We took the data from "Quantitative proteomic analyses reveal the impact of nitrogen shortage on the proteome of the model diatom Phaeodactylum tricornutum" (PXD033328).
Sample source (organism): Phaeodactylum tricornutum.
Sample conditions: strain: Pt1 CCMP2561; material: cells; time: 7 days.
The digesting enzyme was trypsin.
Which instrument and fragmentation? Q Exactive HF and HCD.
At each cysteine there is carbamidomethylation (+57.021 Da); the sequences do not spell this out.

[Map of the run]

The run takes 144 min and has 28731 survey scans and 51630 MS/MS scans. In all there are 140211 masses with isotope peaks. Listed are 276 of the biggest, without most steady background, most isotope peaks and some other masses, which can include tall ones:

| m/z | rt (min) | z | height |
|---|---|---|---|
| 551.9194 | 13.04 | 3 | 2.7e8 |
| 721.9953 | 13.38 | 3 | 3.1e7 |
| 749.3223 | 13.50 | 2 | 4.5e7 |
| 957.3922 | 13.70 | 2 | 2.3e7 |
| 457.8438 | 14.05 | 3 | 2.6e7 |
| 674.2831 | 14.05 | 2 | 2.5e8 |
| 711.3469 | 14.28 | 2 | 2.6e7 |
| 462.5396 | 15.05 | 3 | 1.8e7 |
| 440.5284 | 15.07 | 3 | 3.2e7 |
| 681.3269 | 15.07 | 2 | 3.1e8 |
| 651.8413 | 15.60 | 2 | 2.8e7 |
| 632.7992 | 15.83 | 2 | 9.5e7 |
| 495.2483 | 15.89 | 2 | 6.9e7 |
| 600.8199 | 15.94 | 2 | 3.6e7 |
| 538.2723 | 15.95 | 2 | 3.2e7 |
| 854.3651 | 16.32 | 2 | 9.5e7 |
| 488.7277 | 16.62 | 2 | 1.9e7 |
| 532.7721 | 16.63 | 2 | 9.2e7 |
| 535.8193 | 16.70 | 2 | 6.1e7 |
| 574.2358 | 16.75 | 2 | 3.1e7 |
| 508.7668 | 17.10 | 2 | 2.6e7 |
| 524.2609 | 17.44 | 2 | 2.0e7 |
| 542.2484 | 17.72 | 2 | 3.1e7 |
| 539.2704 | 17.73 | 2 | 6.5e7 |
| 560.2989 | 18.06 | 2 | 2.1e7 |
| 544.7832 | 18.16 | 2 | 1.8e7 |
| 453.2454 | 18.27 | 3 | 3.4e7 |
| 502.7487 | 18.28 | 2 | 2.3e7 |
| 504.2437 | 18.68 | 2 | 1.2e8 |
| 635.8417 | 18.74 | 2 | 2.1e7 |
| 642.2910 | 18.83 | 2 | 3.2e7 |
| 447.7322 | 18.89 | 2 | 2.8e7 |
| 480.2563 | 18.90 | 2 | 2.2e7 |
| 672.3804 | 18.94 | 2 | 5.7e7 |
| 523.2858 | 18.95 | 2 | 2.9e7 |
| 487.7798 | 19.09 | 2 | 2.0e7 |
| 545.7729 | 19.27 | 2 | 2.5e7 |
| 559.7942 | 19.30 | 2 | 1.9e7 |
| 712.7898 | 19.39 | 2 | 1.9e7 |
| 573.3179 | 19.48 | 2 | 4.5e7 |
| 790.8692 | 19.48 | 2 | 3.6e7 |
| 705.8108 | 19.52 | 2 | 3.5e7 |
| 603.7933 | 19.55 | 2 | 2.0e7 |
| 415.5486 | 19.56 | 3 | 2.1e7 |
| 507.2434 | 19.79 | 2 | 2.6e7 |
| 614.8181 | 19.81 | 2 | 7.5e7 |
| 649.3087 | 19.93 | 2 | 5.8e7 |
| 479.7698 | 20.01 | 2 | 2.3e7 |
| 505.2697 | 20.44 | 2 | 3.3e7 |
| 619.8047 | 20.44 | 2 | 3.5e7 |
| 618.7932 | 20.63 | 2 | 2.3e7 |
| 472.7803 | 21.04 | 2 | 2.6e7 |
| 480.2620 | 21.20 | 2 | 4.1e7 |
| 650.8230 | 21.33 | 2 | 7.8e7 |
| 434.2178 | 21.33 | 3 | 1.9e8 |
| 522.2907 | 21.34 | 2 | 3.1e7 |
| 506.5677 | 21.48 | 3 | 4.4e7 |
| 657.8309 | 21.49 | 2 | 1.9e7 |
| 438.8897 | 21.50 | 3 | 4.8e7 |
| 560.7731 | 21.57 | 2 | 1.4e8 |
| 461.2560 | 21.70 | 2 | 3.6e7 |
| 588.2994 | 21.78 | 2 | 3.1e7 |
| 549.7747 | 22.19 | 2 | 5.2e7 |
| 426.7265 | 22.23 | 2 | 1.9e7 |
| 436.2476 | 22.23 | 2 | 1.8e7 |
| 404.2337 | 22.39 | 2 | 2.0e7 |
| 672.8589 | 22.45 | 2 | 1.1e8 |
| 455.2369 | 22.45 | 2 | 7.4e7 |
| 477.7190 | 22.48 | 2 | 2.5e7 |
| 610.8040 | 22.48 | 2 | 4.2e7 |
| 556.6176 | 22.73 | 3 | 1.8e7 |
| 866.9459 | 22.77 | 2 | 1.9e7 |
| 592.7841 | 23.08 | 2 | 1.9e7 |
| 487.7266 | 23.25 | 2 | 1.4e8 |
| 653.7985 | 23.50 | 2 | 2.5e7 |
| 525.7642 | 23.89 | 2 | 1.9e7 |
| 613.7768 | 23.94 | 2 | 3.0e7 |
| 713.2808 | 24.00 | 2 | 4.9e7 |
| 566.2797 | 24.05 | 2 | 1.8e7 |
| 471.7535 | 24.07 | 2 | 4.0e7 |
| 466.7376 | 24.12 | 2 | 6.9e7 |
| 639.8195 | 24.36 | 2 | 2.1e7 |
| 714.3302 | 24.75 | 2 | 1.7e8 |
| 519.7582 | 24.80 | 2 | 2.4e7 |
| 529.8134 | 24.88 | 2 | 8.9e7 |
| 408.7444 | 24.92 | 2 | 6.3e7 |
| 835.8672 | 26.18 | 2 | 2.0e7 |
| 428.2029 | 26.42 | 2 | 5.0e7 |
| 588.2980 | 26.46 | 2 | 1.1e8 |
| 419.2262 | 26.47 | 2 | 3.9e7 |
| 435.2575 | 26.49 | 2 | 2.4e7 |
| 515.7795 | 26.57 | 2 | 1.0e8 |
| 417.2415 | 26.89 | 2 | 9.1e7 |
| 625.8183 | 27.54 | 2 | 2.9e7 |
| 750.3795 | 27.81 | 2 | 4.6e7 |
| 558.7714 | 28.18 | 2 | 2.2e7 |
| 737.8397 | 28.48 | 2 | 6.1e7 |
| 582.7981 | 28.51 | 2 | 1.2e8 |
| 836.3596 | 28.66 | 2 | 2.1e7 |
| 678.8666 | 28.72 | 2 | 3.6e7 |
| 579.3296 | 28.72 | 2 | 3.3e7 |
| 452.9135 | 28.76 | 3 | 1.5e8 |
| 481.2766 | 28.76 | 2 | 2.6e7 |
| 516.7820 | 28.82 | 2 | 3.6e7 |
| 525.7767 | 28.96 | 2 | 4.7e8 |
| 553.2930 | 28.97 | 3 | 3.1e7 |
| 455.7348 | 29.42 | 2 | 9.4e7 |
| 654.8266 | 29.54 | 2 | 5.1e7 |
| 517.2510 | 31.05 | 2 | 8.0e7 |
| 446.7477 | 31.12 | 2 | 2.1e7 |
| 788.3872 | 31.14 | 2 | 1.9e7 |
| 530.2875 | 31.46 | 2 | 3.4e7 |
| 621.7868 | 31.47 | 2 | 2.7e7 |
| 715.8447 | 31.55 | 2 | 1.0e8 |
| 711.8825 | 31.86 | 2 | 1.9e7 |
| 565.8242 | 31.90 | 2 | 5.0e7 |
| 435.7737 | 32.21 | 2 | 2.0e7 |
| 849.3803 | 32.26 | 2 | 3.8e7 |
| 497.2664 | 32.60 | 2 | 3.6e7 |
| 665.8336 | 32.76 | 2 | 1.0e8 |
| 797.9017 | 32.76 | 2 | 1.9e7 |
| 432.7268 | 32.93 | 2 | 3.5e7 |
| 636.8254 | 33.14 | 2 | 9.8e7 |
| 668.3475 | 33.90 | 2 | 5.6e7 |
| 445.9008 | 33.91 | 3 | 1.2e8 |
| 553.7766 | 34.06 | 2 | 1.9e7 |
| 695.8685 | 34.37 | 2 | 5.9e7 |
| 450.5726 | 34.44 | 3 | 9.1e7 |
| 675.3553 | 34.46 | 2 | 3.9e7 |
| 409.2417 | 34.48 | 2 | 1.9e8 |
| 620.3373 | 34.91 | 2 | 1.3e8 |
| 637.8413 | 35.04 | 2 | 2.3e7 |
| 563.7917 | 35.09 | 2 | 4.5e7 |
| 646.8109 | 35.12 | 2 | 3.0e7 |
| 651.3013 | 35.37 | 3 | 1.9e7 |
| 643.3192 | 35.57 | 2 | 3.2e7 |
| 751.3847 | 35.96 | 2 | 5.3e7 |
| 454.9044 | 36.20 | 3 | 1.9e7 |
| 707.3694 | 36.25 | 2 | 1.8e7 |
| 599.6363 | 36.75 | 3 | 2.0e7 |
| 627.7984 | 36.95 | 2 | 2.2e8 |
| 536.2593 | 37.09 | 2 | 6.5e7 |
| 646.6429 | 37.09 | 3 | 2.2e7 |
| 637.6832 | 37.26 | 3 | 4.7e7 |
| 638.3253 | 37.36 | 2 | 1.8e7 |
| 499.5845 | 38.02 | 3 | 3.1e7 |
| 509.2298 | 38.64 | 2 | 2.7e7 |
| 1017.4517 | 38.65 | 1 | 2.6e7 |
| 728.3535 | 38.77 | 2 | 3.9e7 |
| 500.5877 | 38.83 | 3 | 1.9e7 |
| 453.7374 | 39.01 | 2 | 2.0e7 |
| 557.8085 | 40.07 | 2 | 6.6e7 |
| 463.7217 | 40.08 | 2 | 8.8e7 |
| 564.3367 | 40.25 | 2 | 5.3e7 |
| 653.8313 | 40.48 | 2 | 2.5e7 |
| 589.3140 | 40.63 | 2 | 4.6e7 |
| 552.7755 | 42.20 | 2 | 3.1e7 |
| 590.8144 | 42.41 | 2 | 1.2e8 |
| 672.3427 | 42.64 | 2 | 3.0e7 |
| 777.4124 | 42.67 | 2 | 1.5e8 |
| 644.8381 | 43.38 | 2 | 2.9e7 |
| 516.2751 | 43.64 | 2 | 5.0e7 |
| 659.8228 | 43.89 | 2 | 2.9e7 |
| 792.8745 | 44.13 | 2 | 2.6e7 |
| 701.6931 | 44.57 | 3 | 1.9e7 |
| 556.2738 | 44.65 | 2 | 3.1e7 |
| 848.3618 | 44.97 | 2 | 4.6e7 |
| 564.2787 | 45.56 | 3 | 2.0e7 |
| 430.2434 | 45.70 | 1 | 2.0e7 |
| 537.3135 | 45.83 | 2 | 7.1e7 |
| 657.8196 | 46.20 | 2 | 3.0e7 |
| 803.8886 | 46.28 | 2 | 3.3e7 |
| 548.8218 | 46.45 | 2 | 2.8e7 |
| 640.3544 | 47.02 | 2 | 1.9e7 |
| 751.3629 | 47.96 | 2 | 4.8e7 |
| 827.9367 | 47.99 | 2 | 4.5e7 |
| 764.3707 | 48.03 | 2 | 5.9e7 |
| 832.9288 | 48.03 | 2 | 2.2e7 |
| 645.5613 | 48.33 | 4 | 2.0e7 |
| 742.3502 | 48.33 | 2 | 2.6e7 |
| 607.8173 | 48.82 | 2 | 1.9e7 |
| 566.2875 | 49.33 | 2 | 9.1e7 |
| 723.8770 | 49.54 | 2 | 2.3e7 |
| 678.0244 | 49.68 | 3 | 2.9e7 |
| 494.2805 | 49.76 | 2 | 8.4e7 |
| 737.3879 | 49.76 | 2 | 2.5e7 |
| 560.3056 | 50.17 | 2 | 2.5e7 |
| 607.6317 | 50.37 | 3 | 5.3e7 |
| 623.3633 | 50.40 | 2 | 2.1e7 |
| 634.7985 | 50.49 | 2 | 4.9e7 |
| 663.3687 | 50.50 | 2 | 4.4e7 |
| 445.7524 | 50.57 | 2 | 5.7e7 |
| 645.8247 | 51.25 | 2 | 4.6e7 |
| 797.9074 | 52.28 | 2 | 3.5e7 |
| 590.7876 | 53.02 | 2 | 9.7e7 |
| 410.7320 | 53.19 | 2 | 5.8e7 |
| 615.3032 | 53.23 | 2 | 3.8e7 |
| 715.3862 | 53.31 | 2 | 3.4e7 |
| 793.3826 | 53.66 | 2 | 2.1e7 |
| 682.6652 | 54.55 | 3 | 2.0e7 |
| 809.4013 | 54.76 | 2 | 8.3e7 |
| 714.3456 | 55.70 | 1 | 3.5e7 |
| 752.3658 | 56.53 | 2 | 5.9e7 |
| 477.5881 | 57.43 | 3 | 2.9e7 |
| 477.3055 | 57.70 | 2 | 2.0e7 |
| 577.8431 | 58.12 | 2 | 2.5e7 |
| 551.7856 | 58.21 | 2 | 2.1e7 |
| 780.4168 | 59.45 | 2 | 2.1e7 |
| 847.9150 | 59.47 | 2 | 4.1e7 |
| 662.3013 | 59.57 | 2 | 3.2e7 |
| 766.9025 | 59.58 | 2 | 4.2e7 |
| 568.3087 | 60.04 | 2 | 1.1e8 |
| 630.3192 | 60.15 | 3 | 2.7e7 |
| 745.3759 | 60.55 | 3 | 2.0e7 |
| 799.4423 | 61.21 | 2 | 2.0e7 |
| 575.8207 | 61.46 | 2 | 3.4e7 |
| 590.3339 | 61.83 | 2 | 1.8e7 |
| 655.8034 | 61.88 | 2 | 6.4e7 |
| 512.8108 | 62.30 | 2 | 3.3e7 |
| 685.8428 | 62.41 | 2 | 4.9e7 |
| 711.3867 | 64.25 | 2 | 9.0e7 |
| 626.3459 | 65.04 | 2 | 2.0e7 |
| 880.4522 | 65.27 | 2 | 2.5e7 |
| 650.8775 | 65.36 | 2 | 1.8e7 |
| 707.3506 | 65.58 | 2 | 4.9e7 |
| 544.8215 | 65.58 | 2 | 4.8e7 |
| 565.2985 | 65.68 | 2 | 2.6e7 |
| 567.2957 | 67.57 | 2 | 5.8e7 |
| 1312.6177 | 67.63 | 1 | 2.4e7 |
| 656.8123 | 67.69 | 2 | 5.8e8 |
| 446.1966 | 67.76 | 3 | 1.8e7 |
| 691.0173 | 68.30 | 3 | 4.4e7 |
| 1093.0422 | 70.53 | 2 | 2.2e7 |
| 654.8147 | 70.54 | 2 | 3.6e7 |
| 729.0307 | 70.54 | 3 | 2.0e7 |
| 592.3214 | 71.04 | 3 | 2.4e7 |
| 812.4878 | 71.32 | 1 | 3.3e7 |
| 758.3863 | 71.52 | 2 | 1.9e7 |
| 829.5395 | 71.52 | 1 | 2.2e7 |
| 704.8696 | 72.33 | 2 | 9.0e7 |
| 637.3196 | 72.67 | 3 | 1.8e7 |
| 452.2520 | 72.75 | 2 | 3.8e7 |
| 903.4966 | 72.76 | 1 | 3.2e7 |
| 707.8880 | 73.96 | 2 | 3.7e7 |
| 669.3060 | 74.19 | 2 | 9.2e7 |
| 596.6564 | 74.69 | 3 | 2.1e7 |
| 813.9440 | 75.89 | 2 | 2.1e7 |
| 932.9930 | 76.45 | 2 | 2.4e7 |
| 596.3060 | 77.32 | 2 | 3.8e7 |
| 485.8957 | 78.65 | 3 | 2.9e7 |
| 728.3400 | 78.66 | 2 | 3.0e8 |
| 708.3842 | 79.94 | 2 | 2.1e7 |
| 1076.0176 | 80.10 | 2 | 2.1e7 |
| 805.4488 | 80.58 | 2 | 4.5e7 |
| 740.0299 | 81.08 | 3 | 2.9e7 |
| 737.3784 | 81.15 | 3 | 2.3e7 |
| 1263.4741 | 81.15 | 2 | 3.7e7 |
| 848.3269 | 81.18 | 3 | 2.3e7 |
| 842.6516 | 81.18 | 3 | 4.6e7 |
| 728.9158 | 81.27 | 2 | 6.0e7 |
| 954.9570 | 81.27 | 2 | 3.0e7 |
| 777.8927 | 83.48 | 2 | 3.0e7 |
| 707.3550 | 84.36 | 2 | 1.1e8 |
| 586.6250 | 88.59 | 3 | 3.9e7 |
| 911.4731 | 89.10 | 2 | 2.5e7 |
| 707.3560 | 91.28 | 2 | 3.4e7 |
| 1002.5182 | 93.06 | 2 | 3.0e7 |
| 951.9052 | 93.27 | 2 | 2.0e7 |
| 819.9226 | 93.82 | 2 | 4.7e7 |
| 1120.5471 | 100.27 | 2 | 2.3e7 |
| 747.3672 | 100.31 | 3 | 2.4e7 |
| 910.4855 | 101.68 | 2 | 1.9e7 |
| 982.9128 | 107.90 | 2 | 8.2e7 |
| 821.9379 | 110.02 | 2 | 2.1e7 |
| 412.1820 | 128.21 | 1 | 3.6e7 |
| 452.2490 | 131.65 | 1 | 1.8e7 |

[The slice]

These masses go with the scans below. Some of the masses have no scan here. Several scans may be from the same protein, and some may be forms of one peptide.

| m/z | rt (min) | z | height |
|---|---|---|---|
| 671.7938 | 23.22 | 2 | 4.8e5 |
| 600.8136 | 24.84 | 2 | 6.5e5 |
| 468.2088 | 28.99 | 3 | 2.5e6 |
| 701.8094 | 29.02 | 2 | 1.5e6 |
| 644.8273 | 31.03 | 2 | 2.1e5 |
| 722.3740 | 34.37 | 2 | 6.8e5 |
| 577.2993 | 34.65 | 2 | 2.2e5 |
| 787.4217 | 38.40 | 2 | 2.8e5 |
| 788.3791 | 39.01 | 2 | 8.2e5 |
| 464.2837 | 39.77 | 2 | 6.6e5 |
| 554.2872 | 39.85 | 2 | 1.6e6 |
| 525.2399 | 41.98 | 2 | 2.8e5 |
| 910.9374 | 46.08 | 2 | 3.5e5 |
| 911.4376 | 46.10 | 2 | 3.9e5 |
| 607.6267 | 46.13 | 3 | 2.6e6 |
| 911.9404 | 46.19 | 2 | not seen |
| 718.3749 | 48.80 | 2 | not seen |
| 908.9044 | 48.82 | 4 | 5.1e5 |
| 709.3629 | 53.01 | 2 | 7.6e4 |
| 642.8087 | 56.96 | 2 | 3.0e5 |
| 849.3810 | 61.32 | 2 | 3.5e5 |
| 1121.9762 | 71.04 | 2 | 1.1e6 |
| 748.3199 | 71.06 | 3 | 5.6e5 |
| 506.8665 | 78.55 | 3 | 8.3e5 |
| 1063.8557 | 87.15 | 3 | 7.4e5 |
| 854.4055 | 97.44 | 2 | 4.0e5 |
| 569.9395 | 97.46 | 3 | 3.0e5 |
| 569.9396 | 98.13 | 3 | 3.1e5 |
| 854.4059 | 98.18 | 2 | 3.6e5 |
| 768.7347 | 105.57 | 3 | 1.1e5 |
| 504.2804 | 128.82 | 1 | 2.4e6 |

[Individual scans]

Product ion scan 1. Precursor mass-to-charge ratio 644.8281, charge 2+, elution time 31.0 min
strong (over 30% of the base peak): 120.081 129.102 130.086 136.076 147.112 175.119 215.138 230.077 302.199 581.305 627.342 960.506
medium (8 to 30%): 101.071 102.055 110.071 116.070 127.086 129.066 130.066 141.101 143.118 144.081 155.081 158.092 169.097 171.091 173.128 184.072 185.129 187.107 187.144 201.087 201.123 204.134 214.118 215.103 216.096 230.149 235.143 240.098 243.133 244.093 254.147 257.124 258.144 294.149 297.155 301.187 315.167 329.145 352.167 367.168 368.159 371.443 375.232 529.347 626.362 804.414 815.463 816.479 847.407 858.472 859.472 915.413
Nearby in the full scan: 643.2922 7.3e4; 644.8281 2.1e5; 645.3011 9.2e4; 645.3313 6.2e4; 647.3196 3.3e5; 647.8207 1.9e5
Call: NDVGVTNVDSIR, 0.90
Peak labels: {"175.12": "y1", "230.08": "b2", "960.51": "y9", "804.41": "y7", "368.16": "b4-H2O", "158.09": "y1-NH3", "375.23": "y3", "329.15": "b3"}

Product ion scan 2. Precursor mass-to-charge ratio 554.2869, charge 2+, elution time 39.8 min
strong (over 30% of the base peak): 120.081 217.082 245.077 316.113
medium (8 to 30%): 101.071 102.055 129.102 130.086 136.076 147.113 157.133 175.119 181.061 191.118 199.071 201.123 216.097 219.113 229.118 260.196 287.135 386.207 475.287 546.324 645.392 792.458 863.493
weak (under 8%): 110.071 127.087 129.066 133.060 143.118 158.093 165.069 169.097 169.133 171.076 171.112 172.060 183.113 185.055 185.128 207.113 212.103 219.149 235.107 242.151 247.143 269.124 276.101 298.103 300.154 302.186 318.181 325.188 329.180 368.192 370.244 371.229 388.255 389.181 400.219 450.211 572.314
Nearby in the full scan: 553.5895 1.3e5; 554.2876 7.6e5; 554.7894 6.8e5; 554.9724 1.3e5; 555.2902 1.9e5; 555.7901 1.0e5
Call: DEAFVASQLK, 0.99
Peak labels: {"245.08": "b2", "217.08": "a2", "316.11": "b3", "120.08": "imm F", "546.32": "y5", "645.39": "y6", "129.10": "y1-H2O", "475.29": "y4", "792.46": "y7", "147.11": "y1", "260.20": "y2", "216.10": "int. SQ", "191.12": "int. AF-CO", "101.07": "imm Q", "863.49": "y8", "219.11": "int. AF", "130.09": "y1-NH3", "287.14": "int. ASQ", "102.06": "imm E", "371.23": "y3-NH3", "400.22": "int. ASQL", "171.11": "int. VA", "219.15": "int. FV-CO", "318.18": "int. AFV", "269.12": "int. ASQ-H2O", "247.14": "int. FV", "370.24": "y3-H2O", "388.26": "y3", "298.10": "b3-H2O", "329.18": "int. SQL", "143.12": "int. VA-CO", "242.15": "int. QL"}

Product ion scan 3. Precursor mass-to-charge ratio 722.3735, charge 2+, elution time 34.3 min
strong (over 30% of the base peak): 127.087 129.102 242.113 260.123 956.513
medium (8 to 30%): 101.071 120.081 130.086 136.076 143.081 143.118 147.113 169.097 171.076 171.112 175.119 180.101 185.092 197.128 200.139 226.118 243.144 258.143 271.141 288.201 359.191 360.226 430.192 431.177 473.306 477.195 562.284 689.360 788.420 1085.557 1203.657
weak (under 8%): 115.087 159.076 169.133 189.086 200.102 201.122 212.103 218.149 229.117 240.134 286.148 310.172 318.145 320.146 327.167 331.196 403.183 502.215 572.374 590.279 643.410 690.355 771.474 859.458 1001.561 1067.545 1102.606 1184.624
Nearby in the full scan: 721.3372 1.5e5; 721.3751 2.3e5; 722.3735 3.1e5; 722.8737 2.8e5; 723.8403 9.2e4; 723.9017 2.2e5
Call: TSAVEPAVSANELR, 0.99
Peak labels: {"956.51": "y9", "242.11": "b3-H2O", "260.12": "b3", "171.08": "b2-H2O", "175.12": "y1", "1085.56": "y10", "689.36": "y6", "788.42": "y7", "288.20": "y2", "359.19": "b4", "258.14": "int. SAV", "331.20": "a4", "859.46": "y8", "189.09": "b2", "240.13": "int. SAV-H2O", "1184.62": "y11", "1067.55": "y10-H2O"}

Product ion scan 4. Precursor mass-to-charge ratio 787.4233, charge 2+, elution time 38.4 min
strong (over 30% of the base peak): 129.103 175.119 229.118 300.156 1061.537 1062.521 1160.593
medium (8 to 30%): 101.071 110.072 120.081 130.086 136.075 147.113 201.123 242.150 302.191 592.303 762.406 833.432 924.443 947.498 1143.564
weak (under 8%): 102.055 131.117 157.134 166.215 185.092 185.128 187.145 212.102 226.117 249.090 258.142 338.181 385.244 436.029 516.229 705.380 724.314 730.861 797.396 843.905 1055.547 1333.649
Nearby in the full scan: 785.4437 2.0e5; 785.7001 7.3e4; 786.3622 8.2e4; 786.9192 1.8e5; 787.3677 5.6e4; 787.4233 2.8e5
Call: IDALVNNAGISQTTR isolated at M+1, 0.99
Peak labels: {"300.16": "b3", "1061.54": "y10", "229.12": "b2", "175.12": "y1", "1160.59": "y11", "592.30": "y5", "762.41": "y7", "833.43": "y8", "201.12": "a2", "242.15": "int. AGI", "947.50": "y9", "101.07": "imm Q", "1143.56": "y11-NH3", "157.13": "int. AL-CO", "185.13": "int. AL", "705.38": "y6", "258.14": "int. GIS"}

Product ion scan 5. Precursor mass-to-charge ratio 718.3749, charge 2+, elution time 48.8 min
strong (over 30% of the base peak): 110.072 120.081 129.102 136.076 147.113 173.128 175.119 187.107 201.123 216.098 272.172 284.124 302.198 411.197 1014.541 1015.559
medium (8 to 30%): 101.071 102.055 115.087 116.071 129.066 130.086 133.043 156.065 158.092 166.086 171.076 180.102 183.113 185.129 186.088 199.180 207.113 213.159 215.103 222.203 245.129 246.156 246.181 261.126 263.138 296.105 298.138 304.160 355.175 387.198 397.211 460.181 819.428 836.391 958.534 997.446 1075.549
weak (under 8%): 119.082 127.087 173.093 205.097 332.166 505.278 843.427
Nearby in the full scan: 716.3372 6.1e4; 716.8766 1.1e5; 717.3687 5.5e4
Call: unknown

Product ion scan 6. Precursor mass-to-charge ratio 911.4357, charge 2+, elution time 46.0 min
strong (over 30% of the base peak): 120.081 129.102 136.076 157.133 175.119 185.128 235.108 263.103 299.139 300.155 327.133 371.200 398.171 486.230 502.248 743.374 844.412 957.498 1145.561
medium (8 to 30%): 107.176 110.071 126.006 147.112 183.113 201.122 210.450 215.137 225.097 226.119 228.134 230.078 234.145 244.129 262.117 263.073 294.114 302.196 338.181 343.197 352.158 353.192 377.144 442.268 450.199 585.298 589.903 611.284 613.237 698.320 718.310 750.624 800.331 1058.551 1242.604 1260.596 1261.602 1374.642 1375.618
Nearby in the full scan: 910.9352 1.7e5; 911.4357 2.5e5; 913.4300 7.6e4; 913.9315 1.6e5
Call: LADFNDSTLTGTVDHSK isolated at M+1, 0.98
Peak labels: {"300.16": "b3", "844.41": "y8", "743.37": "y7", "371.20": "y3", "235.11": "int. DF-CO", "120.08": "imm F", "157.13": "a2", "486.23": "y4", "185.13": "b2", "129.10": "y1-H2O", "957.50": "y9", "263.10": "int. DF", "1145.56": "y11", "585.30": "y5", "1058.55": "y10", "377.14": "int. DFN", "1261.60": "y12 iso1", "1374.64": "y13", "1260.60": "y12", "147.11": "y1", "225.10": "int. HS", "353.19": "y3-H2O", "215.14": "int. TL", "262.12": "int. FN", "230.08": "int. ND", "1242.60": "y12-H2O", "201.12": "int. TV", "234.15": "y2", "352.16": "int. VDH", "110.07": "imm H", "183.11": "int. TV-H2O"}

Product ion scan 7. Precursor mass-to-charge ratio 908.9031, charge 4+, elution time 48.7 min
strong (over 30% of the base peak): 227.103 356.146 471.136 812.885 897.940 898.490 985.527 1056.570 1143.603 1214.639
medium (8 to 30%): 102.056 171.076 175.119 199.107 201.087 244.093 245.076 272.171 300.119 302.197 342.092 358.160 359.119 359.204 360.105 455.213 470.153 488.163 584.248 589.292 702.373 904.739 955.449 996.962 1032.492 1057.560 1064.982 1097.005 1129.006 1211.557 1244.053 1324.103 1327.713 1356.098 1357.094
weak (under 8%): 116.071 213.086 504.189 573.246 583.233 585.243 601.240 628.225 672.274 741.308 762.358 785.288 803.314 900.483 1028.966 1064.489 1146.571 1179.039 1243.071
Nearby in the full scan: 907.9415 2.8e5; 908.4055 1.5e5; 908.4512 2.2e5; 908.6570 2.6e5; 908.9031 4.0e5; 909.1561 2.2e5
Call: unassigned

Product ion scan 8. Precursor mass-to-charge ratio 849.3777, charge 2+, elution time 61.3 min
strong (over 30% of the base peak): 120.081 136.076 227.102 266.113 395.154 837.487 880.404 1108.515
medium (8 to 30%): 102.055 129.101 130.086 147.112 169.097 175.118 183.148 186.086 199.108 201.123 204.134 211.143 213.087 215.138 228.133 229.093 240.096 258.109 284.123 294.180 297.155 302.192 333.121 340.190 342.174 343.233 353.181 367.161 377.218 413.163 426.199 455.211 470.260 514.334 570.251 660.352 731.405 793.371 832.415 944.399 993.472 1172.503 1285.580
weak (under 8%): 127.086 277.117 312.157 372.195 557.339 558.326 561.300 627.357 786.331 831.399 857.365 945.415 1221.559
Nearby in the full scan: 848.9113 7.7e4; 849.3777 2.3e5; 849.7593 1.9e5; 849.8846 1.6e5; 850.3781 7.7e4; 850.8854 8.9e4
Call: EGPEIDLSATDEM(+15.99)FK, 0.90
Peak labels: {"395.15": "b4-H2O", "120.08": "imm F", "1108.52": "y10-CH4SO", "266.11": "b3-H2O", "880.40": "y8-CH4SO", "147.11": "y1", "944.40": "y8", "1172.50": "y10", "129.10": "y1-H2O", "284.12": "b3", "294.18": "y2", "413.16": "b4", "130.09": "y1-NH3", "102.06": "a1", "455.21": "int. PEID", "793.37": "y7-CH4SO", "377.22": "y3-CH4SO", "1285.58": "y11", "570.25": "y4", "857.37": "y7", "786.33": "y6"}

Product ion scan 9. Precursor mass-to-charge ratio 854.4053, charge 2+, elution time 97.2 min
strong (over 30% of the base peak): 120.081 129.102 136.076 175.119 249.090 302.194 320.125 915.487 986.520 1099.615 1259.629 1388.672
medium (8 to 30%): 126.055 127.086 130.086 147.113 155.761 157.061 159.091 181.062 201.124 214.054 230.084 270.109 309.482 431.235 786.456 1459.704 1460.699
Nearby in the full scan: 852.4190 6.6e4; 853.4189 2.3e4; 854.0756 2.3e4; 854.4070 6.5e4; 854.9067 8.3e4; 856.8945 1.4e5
Call: TM(+15.99)AECLAEELINAAR, 0.99
Peak labels: {"249.09": "b2", "986.52": "y9", "915.49": "y8", "175.12": "y1", "1259.63": "y11", "320.13": "b3", "1388.67": "y12", "1099.62": "y10", "431.24": "y4", "1460.70": "y13 iso1", "1459.70": "y13", "786.46": "y7"}

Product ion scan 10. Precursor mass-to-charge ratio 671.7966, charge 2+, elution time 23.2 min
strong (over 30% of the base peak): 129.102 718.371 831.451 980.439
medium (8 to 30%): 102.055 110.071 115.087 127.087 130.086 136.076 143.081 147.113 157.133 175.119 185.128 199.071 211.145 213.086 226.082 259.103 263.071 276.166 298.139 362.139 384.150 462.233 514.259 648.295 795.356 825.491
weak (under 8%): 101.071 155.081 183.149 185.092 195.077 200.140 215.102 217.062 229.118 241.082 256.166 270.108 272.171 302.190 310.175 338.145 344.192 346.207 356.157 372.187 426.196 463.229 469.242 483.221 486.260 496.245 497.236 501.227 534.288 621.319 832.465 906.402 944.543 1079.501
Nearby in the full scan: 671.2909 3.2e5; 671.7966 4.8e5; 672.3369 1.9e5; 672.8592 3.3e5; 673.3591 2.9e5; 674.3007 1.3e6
Call: M(+15.99)DVGQFADGETR isolated at M+1, 0.99
Peak labels: {"980.44": "y9", "175.12": "y1", "263.07": "b2", "462.23": "y4", "795.36": "y7", "362.14": "b3", "298.14": "b3-CH4SO", "276.17": "y2", "102.06": "imm E", "648.30": "y6", "199.07": "b2-CH4SO", "483.22": "b5-CH4SO", "101.07": "imm Q", "906.40": "y8-NH3", "1079.50": "y10"}

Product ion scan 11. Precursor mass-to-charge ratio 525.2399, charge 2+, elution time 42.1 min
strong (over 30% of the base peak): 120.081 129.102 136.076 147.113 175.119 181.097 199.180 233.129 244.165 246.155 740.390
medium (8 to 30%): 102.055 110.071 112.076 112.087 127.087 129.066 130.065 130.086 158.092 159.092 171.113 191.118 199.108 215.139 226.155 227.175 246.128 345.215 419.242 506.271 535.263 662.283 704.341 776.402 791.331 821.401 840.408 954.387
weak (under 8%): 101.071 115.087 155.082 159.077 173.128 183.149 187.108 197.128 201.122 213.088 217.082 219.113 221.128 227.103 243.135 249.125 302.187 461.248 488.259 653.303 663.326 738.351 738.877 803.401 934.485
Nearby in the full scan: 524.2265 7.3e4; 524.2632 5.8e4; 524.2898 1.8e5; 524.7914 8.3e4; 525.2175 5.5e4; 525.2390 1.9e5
Call: (-17.03)-QAVDM(+15.99)SPFR, 0.99
Peak labels: {"120.08": "imm F", "175.12": "y1", "506.27": "y4", "158.09": "y1-NH3", "704.34": "y6-CH4SO", "419.24": "y3", "112.09": "imm R-NH3", "155.08": "a2", "488.26": "y4-H2O", "101.07": "imm Q", "803.40": "y7-CH4SO", "653.30": "y5"}

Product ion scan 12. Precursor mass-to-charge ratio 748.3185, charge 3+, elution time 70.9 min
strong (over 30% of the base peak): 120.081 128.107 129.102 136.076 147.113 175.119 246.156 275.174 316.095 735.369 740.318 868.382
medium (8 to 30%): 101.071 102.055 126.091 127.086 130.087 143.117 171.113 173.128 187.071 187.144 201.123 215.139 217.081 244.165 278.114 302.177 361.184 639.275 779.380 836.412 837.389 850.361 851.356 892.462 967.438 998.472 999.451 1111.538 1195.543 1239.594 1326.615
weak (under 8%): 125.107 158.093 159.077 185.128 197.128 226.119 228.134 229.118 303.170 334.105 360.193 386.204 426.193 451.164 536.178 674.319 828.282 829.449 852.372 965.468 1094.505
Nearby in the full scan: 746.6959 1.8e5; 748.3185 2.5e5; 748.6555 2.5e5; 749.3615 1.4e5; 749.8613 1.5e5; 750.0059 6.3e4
Call: EGM(+15.99)YGEYTTDLVQTYDDAR, 0.99
Peak labels: {"136.08": "imm Y", "246.16": "y2", "175.12": "y1", "868.38": "y7", "740.32": "y6", "316.10": "b3-H2O", "851.36": "y7-NH3", "1195.54": "y10", "201.12": "int. DL-CO", "639.28": "y5", "850.36": "y7-H2O", "361.18": "y3", "101.07": "imm Q", "967.44": "y8", "102.06": "a1", "217.08": "int. TD", "187.07": "b2", "229.12": "int. DL", "536.18": "b5-H2O", "334.11": "b3", "228.13": "int. VQ", "158.09": "y1-NH3", "159.08": "a2", "828.28": "b7-H2O"}

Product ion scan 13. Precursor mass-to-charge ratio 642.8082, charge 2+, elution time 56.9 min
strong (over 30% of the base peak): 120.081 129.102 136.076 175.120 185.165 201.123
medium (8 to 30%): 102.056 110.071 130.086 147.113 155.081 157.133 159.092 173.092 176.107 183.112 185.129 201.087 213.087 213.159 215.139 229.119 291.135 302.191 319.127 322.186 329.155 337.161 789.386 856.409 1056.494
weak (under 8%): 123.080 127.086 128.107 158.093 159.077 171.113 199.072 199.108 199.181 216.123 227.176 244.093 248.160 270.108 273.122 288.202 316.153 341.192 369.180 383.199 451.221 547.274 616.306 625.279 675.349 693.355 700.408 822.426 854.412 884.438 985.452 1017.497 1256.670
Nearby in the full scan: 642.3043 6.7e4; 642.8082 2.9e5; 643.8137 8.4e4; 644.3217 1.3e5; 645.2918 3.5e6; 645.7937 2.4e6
Call: EVAEYEIEFR, 0.99
Peak labels: {"136.08": "imm Y", "120.08": "imm F", "201.12": "a2", "175.12": "y1", "102.06": "a1", "322.19": "y2", "229.12": "b2", "201.09": "int. AE", "1056.49": "y8", "856.41": "y6", "173.09": "int. AE-CO", "693.36": "y5", "985.45": "y7", "675.35": "y5-H2O", "171.11": "int. VA", "451.22": "y3", "158.09": "y1-NH3"}

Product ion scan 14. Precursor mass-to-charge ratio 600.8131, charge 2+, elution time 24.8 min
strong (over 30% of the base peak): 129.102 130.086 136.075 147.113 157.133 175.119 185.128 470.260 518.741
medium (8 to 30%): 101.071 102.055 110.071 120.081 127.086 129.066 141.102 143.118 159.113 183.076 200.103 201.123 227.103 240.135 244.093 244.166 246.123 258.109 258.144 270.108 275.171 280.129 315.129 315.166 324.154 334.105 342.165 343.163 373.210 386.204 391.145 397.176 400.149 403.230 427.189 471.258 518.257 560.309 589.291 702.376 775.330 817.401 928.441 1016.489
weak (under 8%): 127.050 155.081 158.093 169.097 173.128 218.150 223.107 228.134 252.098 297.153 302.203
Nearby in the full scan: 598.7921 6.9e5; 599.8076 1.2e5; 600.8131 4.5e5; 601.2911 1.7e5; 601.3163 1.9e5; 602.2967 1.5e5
Call: ALAQDLADQGAK, 0.99
Peak labels: {"129.10": "y1-H2O", "157.13": "a2", "147.11": "y1", "185.13": "b2", "130.09": "y1-NH3", "817.40": "y8", "258.14": "y3-NH3", "101.07": "imm Q", "589.29": "y6", "403.23": "y4", "386.20": "y4-NH3", "201.12": "y2-NH3", "702.38": "y7", "518.26": "y5", "315.13": "int. AQD", "928.44": "y9-NH3", "1016.49": "y10", "275.17": "y3", "218.15": "y2"}

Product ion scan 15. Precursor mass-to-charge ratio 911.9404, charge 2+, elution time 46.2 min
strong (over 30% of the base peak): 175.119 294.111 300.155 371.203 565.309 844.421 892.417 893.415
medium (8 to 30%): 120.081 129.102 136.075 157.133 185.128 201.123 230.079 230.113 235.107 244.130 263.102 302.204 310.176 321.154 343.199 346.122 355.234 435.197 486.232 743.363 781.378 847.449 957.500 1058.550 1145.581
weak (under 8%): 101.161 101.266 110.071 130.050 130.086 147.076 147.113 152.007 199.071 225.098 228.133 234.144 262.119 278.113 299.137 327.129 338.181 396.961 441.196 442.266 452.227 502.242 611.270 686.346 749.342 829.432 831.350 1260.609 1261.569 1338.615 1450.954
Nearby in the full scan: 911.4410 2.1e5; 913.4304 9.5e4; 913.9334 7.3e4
Call: LADFNDSTLTGTVDHSK isolated at M+2, 0.99
Peak labels: {"300.16": "b3", "844.42": "y8", "371.20": "y3", "743.36": "y7", "120.08": "imm F", "185.13": "b2", "129.10": "y1-H2O", "1145.58": "y11", "486.23": "y4", "957.50": "y9", "157.13": "a2", "1058.55": "y10", "130.09": "y1-NH3", "234.14": "y2", "1260.61": "y12", "686.35": "y6", "147.11": "y1", "110.07": "imm H"}

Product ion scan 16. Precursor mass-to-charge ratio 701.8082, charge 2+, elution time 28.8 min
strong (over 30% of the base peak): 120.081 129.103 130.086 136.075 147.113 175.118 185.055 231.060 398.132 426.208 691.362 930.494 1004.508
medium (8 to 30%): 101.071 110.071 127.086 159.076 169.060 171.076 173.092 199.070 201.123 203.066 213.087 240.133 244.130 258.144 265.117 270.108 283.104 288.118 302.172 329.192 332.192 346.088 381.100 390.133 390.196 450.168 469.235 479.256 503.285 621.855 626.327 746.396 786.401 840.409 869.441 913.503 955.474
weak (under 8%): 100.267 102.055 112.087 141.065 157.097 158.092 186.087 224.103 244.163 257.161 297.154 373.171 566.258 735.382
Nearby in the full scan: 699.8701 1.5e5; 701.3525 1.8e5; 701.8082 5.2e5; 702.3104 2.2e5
Call: DDDSTDKFFGQK, 0.99
Peak labels: {"129.10": "y1-H2O", "130.09": "y1-NH3", "147.11": "y1", "231.06": "b2", "120.08": "imm F", "203.07": "a2", "258.14": "y2-NH3", "332.19": "y3", "346.09": "b3", "626.33": "y5", "479.26": "y4", "869.44": "y7", "101.07": "imm Q", "257.16": "y2-H2O"}

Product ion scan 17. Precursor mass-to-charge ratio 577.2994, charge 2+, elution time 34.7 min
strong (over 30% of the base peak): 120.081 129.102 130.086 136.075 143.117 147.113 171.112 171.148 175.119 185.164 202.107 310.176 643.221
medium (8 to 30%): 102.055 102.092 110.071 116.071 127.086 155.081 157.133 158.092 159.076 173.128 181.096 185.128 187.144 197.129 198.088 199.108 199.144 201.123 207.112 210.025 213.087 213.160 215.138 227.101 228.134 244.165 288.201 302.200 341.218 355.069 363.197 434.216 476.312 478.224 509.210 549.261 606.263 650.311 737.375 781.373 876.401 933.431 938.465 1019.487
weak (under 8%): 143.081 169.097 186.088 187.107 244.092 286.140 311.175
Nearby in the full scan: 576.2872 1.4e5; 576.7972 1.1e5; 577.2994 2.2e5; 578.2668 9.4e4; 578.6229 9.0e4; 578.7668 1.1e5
Call: KSVSM(+15.99)WMIR, 0.50; KSVSMWM(+15.99)IR, 0.10; anything else, 0.40
The site of the modification is ambiguous.
Peak labels (best match): {"175.12": "y1", "938.47": "y7", "549.26": "b5", "158.09": "y1-NH3", "199.11": "b2-NH3", "288.20": "y2"}

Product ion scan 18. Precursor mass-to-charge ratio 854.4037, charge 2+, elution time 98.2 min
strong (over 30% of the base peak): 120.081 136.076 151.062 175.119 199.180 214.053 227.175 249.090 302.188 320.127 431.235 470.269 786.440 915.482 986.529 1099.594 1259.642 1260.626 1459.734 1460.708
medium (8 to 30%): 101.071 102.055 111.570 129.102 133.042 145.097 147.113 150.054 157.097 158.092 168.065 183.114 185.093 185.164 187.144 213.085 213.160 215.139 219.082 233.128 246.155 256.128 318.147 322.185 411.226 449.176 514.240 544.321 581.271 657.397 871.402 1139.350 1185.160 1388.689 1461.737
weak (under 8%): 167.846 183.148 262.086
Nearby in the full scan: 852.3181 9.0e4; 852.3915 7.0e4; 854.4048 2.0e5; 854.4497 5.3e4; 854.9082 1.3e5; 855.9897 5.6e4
Same precursor as scan 9. Recurring here: that scan's y4, y7, y8, y9, y10, y11, y12 and y13.
Call: TM(+15.99)AECLAEELINAAR, 0.99
Peak labels: {"986.53": "y9", "175.12": "y1", "320.13": "b3", "1259.64": "y11", "249.09": "b2", "1459.73": "y13", "915.48": "y8", "431.24": "y4", "227.18": "int. LI", "786.44": "y7", "199.18": "int. LI-CO", "1099.59": "y10", "1388.69": "y12", "185.09": "b2-CH4SO", "657.40": "y6", "133.04": "imm C(cam)", "544.32": "y5", "102.06": "imm E", "219.08": "int. M(+15.99)A", "158.09": "y1-NH3", "246.16": "y2", "449.18": "b4", "256.13": "b3-CH4SO"}

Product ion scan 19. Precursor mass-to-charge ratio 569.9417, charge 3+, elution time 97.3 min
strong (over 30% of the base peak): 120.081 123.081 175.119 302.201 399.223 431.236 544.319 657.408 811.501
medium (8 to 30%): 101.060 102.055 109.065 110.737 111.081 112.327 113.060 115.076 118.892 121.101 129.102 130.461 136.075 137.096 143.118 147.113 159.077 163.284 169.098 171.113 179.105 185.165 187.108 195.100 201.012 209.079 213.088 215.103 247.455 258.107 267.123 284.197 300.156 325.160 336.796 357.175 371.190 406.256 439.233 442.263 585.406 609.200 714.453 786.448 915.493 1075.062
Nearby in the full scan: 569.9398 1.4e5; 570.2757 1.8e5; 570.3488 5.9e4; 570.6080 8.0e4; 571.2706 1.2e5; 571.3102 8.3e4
The same neutral mass as scan 9, at another charge and at about the same time. Recurring here: scan 9's y1, y4, y7 and y8.
Call: TM(+15.99)AECLAEELINAAR, 0.99
Peak labels: {"544.32": "y5", "431.24": "y4", "175.12": "y1", "657.41": "y6", "915.49": "y8", "786.45": "y7", "102.06": "imm E", "609.20": "b5"}

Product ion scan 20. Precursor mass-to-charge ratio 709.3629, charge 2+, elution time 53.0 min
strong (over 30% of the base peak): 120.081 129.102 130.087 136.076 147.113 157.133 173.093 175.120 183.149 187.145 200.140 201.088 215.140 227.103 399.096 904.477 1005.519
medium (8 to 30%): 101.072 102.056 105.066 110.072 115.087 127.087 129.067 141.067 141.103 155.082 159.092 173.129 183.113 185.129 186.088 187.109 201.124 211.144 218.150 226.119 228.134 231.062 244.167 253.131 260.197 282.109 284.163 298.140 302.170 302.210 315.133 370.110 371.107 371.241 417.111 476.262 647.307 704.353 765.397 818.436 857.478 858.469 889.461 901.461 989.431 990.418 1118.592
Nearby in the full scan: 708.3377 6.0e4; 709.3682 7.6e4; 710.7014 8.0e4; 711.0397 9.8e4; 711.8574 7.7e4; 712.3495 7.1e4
Call: DSPLTSINNLSEK, 0.90
Peak labels: {"129.10": "y1-H2O", "147.11": "y1", "130.09": "y1-NH3", "1005.52": "y9", "904.48": "y8", "282.11": "b3-H2O", "102.06": "imm E", "1118.59": "y10", "704.35": "y6"}

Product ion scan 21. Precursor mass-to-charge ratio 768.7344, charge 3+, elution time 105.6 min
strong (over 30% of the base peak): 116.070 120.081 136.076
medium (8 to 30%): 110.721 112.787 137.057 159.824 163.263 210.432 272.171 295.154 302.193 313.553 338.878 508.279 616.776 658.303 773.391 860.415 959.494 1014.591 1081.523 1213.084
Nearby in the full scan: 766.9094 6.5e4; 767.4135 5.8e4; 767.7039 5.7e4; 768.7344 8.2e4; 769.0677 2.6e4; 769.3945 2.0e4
Call: LQELQDLDYLLVSNSVSNPR isolated at M+1, 0.60; anything else, 0.40
Peak labels: {"136.08": "imm Y", "959.49": "y9", "272.17": "y2", "773.39": "y7", "860.42": "y8"}

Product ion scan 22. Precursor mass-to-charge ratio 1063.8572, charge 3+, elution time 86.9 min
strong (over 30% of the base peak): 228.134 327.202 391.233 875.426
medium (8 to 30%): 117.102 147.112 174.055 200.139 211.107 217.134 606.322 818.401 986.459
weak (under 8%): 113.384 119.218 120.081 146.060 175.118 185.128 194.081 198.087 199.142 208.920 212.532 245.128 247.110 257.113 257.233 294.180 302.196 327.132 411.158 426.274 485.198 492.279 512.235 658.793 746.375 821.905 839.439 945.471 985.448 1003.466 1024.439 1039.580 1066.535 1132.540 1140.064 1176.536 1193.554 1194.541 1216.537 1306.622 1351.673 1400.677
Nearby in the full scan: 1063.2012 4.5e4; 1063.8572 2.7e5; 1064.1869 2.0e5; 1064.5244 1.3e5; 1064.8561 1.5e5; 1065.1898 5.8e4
Call: unidentified

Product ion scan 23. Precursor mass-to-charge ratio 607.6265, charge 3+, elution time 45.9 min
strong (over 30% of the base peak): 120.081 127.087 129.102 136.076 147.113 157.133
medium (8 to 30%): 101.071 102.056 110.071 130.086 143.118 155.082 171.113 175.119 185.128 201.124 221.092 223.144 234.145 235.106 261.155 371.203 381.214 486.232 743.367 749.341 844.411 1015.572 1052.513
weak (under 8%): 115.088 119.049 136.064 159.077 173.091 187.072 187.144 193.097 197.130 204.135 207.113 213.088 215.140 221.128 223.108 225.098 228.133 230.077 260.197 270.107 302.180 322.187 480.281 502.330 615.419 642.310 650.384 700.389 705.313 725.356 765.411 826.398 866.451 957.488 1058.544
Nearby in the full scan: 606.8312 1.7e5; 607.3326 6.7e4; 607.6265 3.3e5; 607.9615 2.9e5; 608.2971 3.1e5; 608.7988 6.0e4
Call: LADFNDSTLTGTVDHSK, 0.99
Peak labels: {"129.10": "y1-H2O", "120.08": "imm F", "147.11": "y1", "157.13": "a2", "130.09": "y1-NH3", "844.41": "y8", "235.11": "y4-NH3(2+)", "743.37": "y7", "371.20": "y3", "185.13": "b2", "234.15": "y2", "110.07": "imm H", "486.23": "y4", "725.36": "y7-H2O", "957.49": "y9", "826.40": "y8-H2O", "1058.54": "y10"}

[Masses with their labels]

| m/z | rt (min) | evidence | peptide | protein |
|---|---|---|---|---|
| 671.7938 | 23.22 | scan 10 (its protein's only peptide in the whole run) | M(+15.99)DVGQFADGETR isolated at M+1 | ribose-phosphate diphosphokinase (B7G1I1) (rests on one peptide) |
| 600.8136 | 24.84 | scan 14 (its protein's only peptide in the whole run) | ALAQDLADQGAK | Ketoreductase domain-containing protein (B7GCC1) (rests on one peptide) |
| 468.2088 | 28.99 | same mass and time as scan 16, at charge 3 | DDDSTDKFFGQK | Uncharacterized protein (B7FPJ6) |
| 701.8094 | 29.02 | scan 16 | DDDSTDKFFGQK | Uncharacterized protein (B7FPJ6) |
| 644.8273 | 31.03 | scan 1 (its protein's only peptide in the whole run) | NDVGVTNVDSIR | Uncharacterized protein (A0A8J9T2I3) (rests on one peptide) |
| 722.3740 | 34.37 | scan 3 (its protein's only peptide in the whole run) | TSAVEPAVSANELR | Uncharacterized protein (B7FVB5) (rests on one peptide) |
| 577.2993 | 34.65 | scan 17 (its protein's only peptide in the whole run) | KSVSM(+15.99)WMIR (only a guess) | Uncharacterized protein (A0A8J9S8G1), if the peptide is right (rests on one peptide) |
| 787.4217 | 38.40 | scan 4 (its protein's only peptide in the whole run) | IDALVNNAGISQTTR isolated at M+1 | Ketoreductase domain-containing protein (B7GCC1) (rests on one peptide) |
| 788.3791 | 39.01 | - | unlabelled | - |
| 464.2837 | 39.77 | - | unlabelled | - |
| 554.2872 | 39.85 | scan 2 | DEAFVASQLK | DUF547 domain-containing protein (A0A8J9SVM1) |
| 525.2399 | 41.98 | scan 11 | (-17.03)-QAVDM(+15.99)SPFR | Small ribosomal subunit protein uS7 domain-containing protein (B7G544) |
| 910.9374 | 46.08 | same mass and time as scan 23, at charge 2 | LADFNDSTLTGTVDHSK | DUF547 domain-containing protein (A0A8J9SVM1) |
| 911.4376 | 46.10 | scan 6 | LADFNDSTLTGTVDHSK isolated at M+1 | DUF547 domain-containing protein (A0A8J9SVM1) |
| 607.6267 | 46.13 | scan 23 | LADFNDSTLTGTVDHSK | DUF547 domain-containing protein (A0A8J9SVM1) |
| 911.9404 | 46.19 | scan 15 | LADFNDSTLTGTVDHSK isolated at M+2 | DUF547 domain-containing protein (A0A8J9SVM1) |
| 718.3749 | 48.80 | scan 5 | unlabelled | - |
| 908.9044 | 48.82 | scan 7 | unlabelled | - |
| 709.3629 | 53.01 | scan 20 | DSPLTSINNLSEK | DUF547 domain-containing protein (A0A8J9SVM1) |
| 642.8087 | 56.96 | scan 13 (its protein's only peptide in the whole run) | EVAEYEIEFR | Cux N-terminal domain-containing protein (A0A8J9X8Q2) (rests on one peptide) |
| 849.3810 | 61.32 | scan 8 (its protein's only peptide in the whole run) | EGPEIDLSATDEM(+15.99)FK | BZIP domain-containing protein (A0A8J9T0I0) (rests on one peptide) |
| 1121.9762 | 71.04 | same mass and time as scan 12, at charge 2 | EGM(+15.99)YGEYTTDLVQTYDDAR | Uncharacterized protein (B7FPJ6) |
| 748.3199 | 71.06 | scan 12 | EGM(+15.99)YGEYTTDLVQTYDDAR | Uncharacterized protein (B7FPJ6) |
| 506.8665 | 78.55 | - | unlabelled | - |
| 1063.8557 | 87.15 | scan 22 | unlabelled | - |
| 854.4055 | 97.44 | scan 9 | TM(+15.99)AECLAEELINAAR | Small ribosomal subunit protein uS7 domain-containing protein (B7G544) |
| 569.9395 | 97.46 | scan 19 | TM(+15.99)AECLAEELINAAR | Small ribosomal subunit protein uS7 domain-containing protein (B7G544) |
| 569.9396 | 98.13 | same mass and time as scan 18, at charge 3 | TM(+15.99)AECLAEELINAAR | Small ribosomal subunit protein uS7 domain-containing protein (B7G544) |
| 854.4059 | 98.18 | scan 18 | TM(+15.99)AECLAEELINAAR | Small ribosomal subunit protein uS7 domain-containing protein (B7G544) |
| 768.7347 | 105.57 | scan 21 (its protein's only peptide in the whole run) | LQELQDLDYLLVSNSVSNPR isolated at M+1 (uncertain) | ribose-phosphate diphosphokinase (B7G1I1), if the peptide is right (rests on one peptide) |
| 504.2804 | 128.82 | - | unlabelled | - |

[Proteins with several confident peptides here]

- Scans 2, 6, 15, 20 and 23: 3 peptides of DUF547 domain-containing protein (PTTT1_LOCUS46932, A0A8J9SVM1). These scans cover residues 33-49, 129-141 and 193-202 of its 294 residues.
- Scans 4 and 14: 2 peptides of Ketoreductase domain-containing protein (PHATRDRAFT_16295, B7GCC1). These scans cover residues 29-40 and 89-103 of its 237 residues.
- Scans 9, 11, 18 and 19: 2 peptides of Small ribosomal subunit protein uS7 domain-containing protein (PHATRDRAFT_29097, B7G544). These scans cover residues 158-166 and 189-203 of its 225 residues.
- Scans 12 and 16: 2 peptides of Uncharacterized protein (PHATRDRAFT_42790, B7FPJ6). These scans cover residues 77-95 and 136-147 of its 161 residues.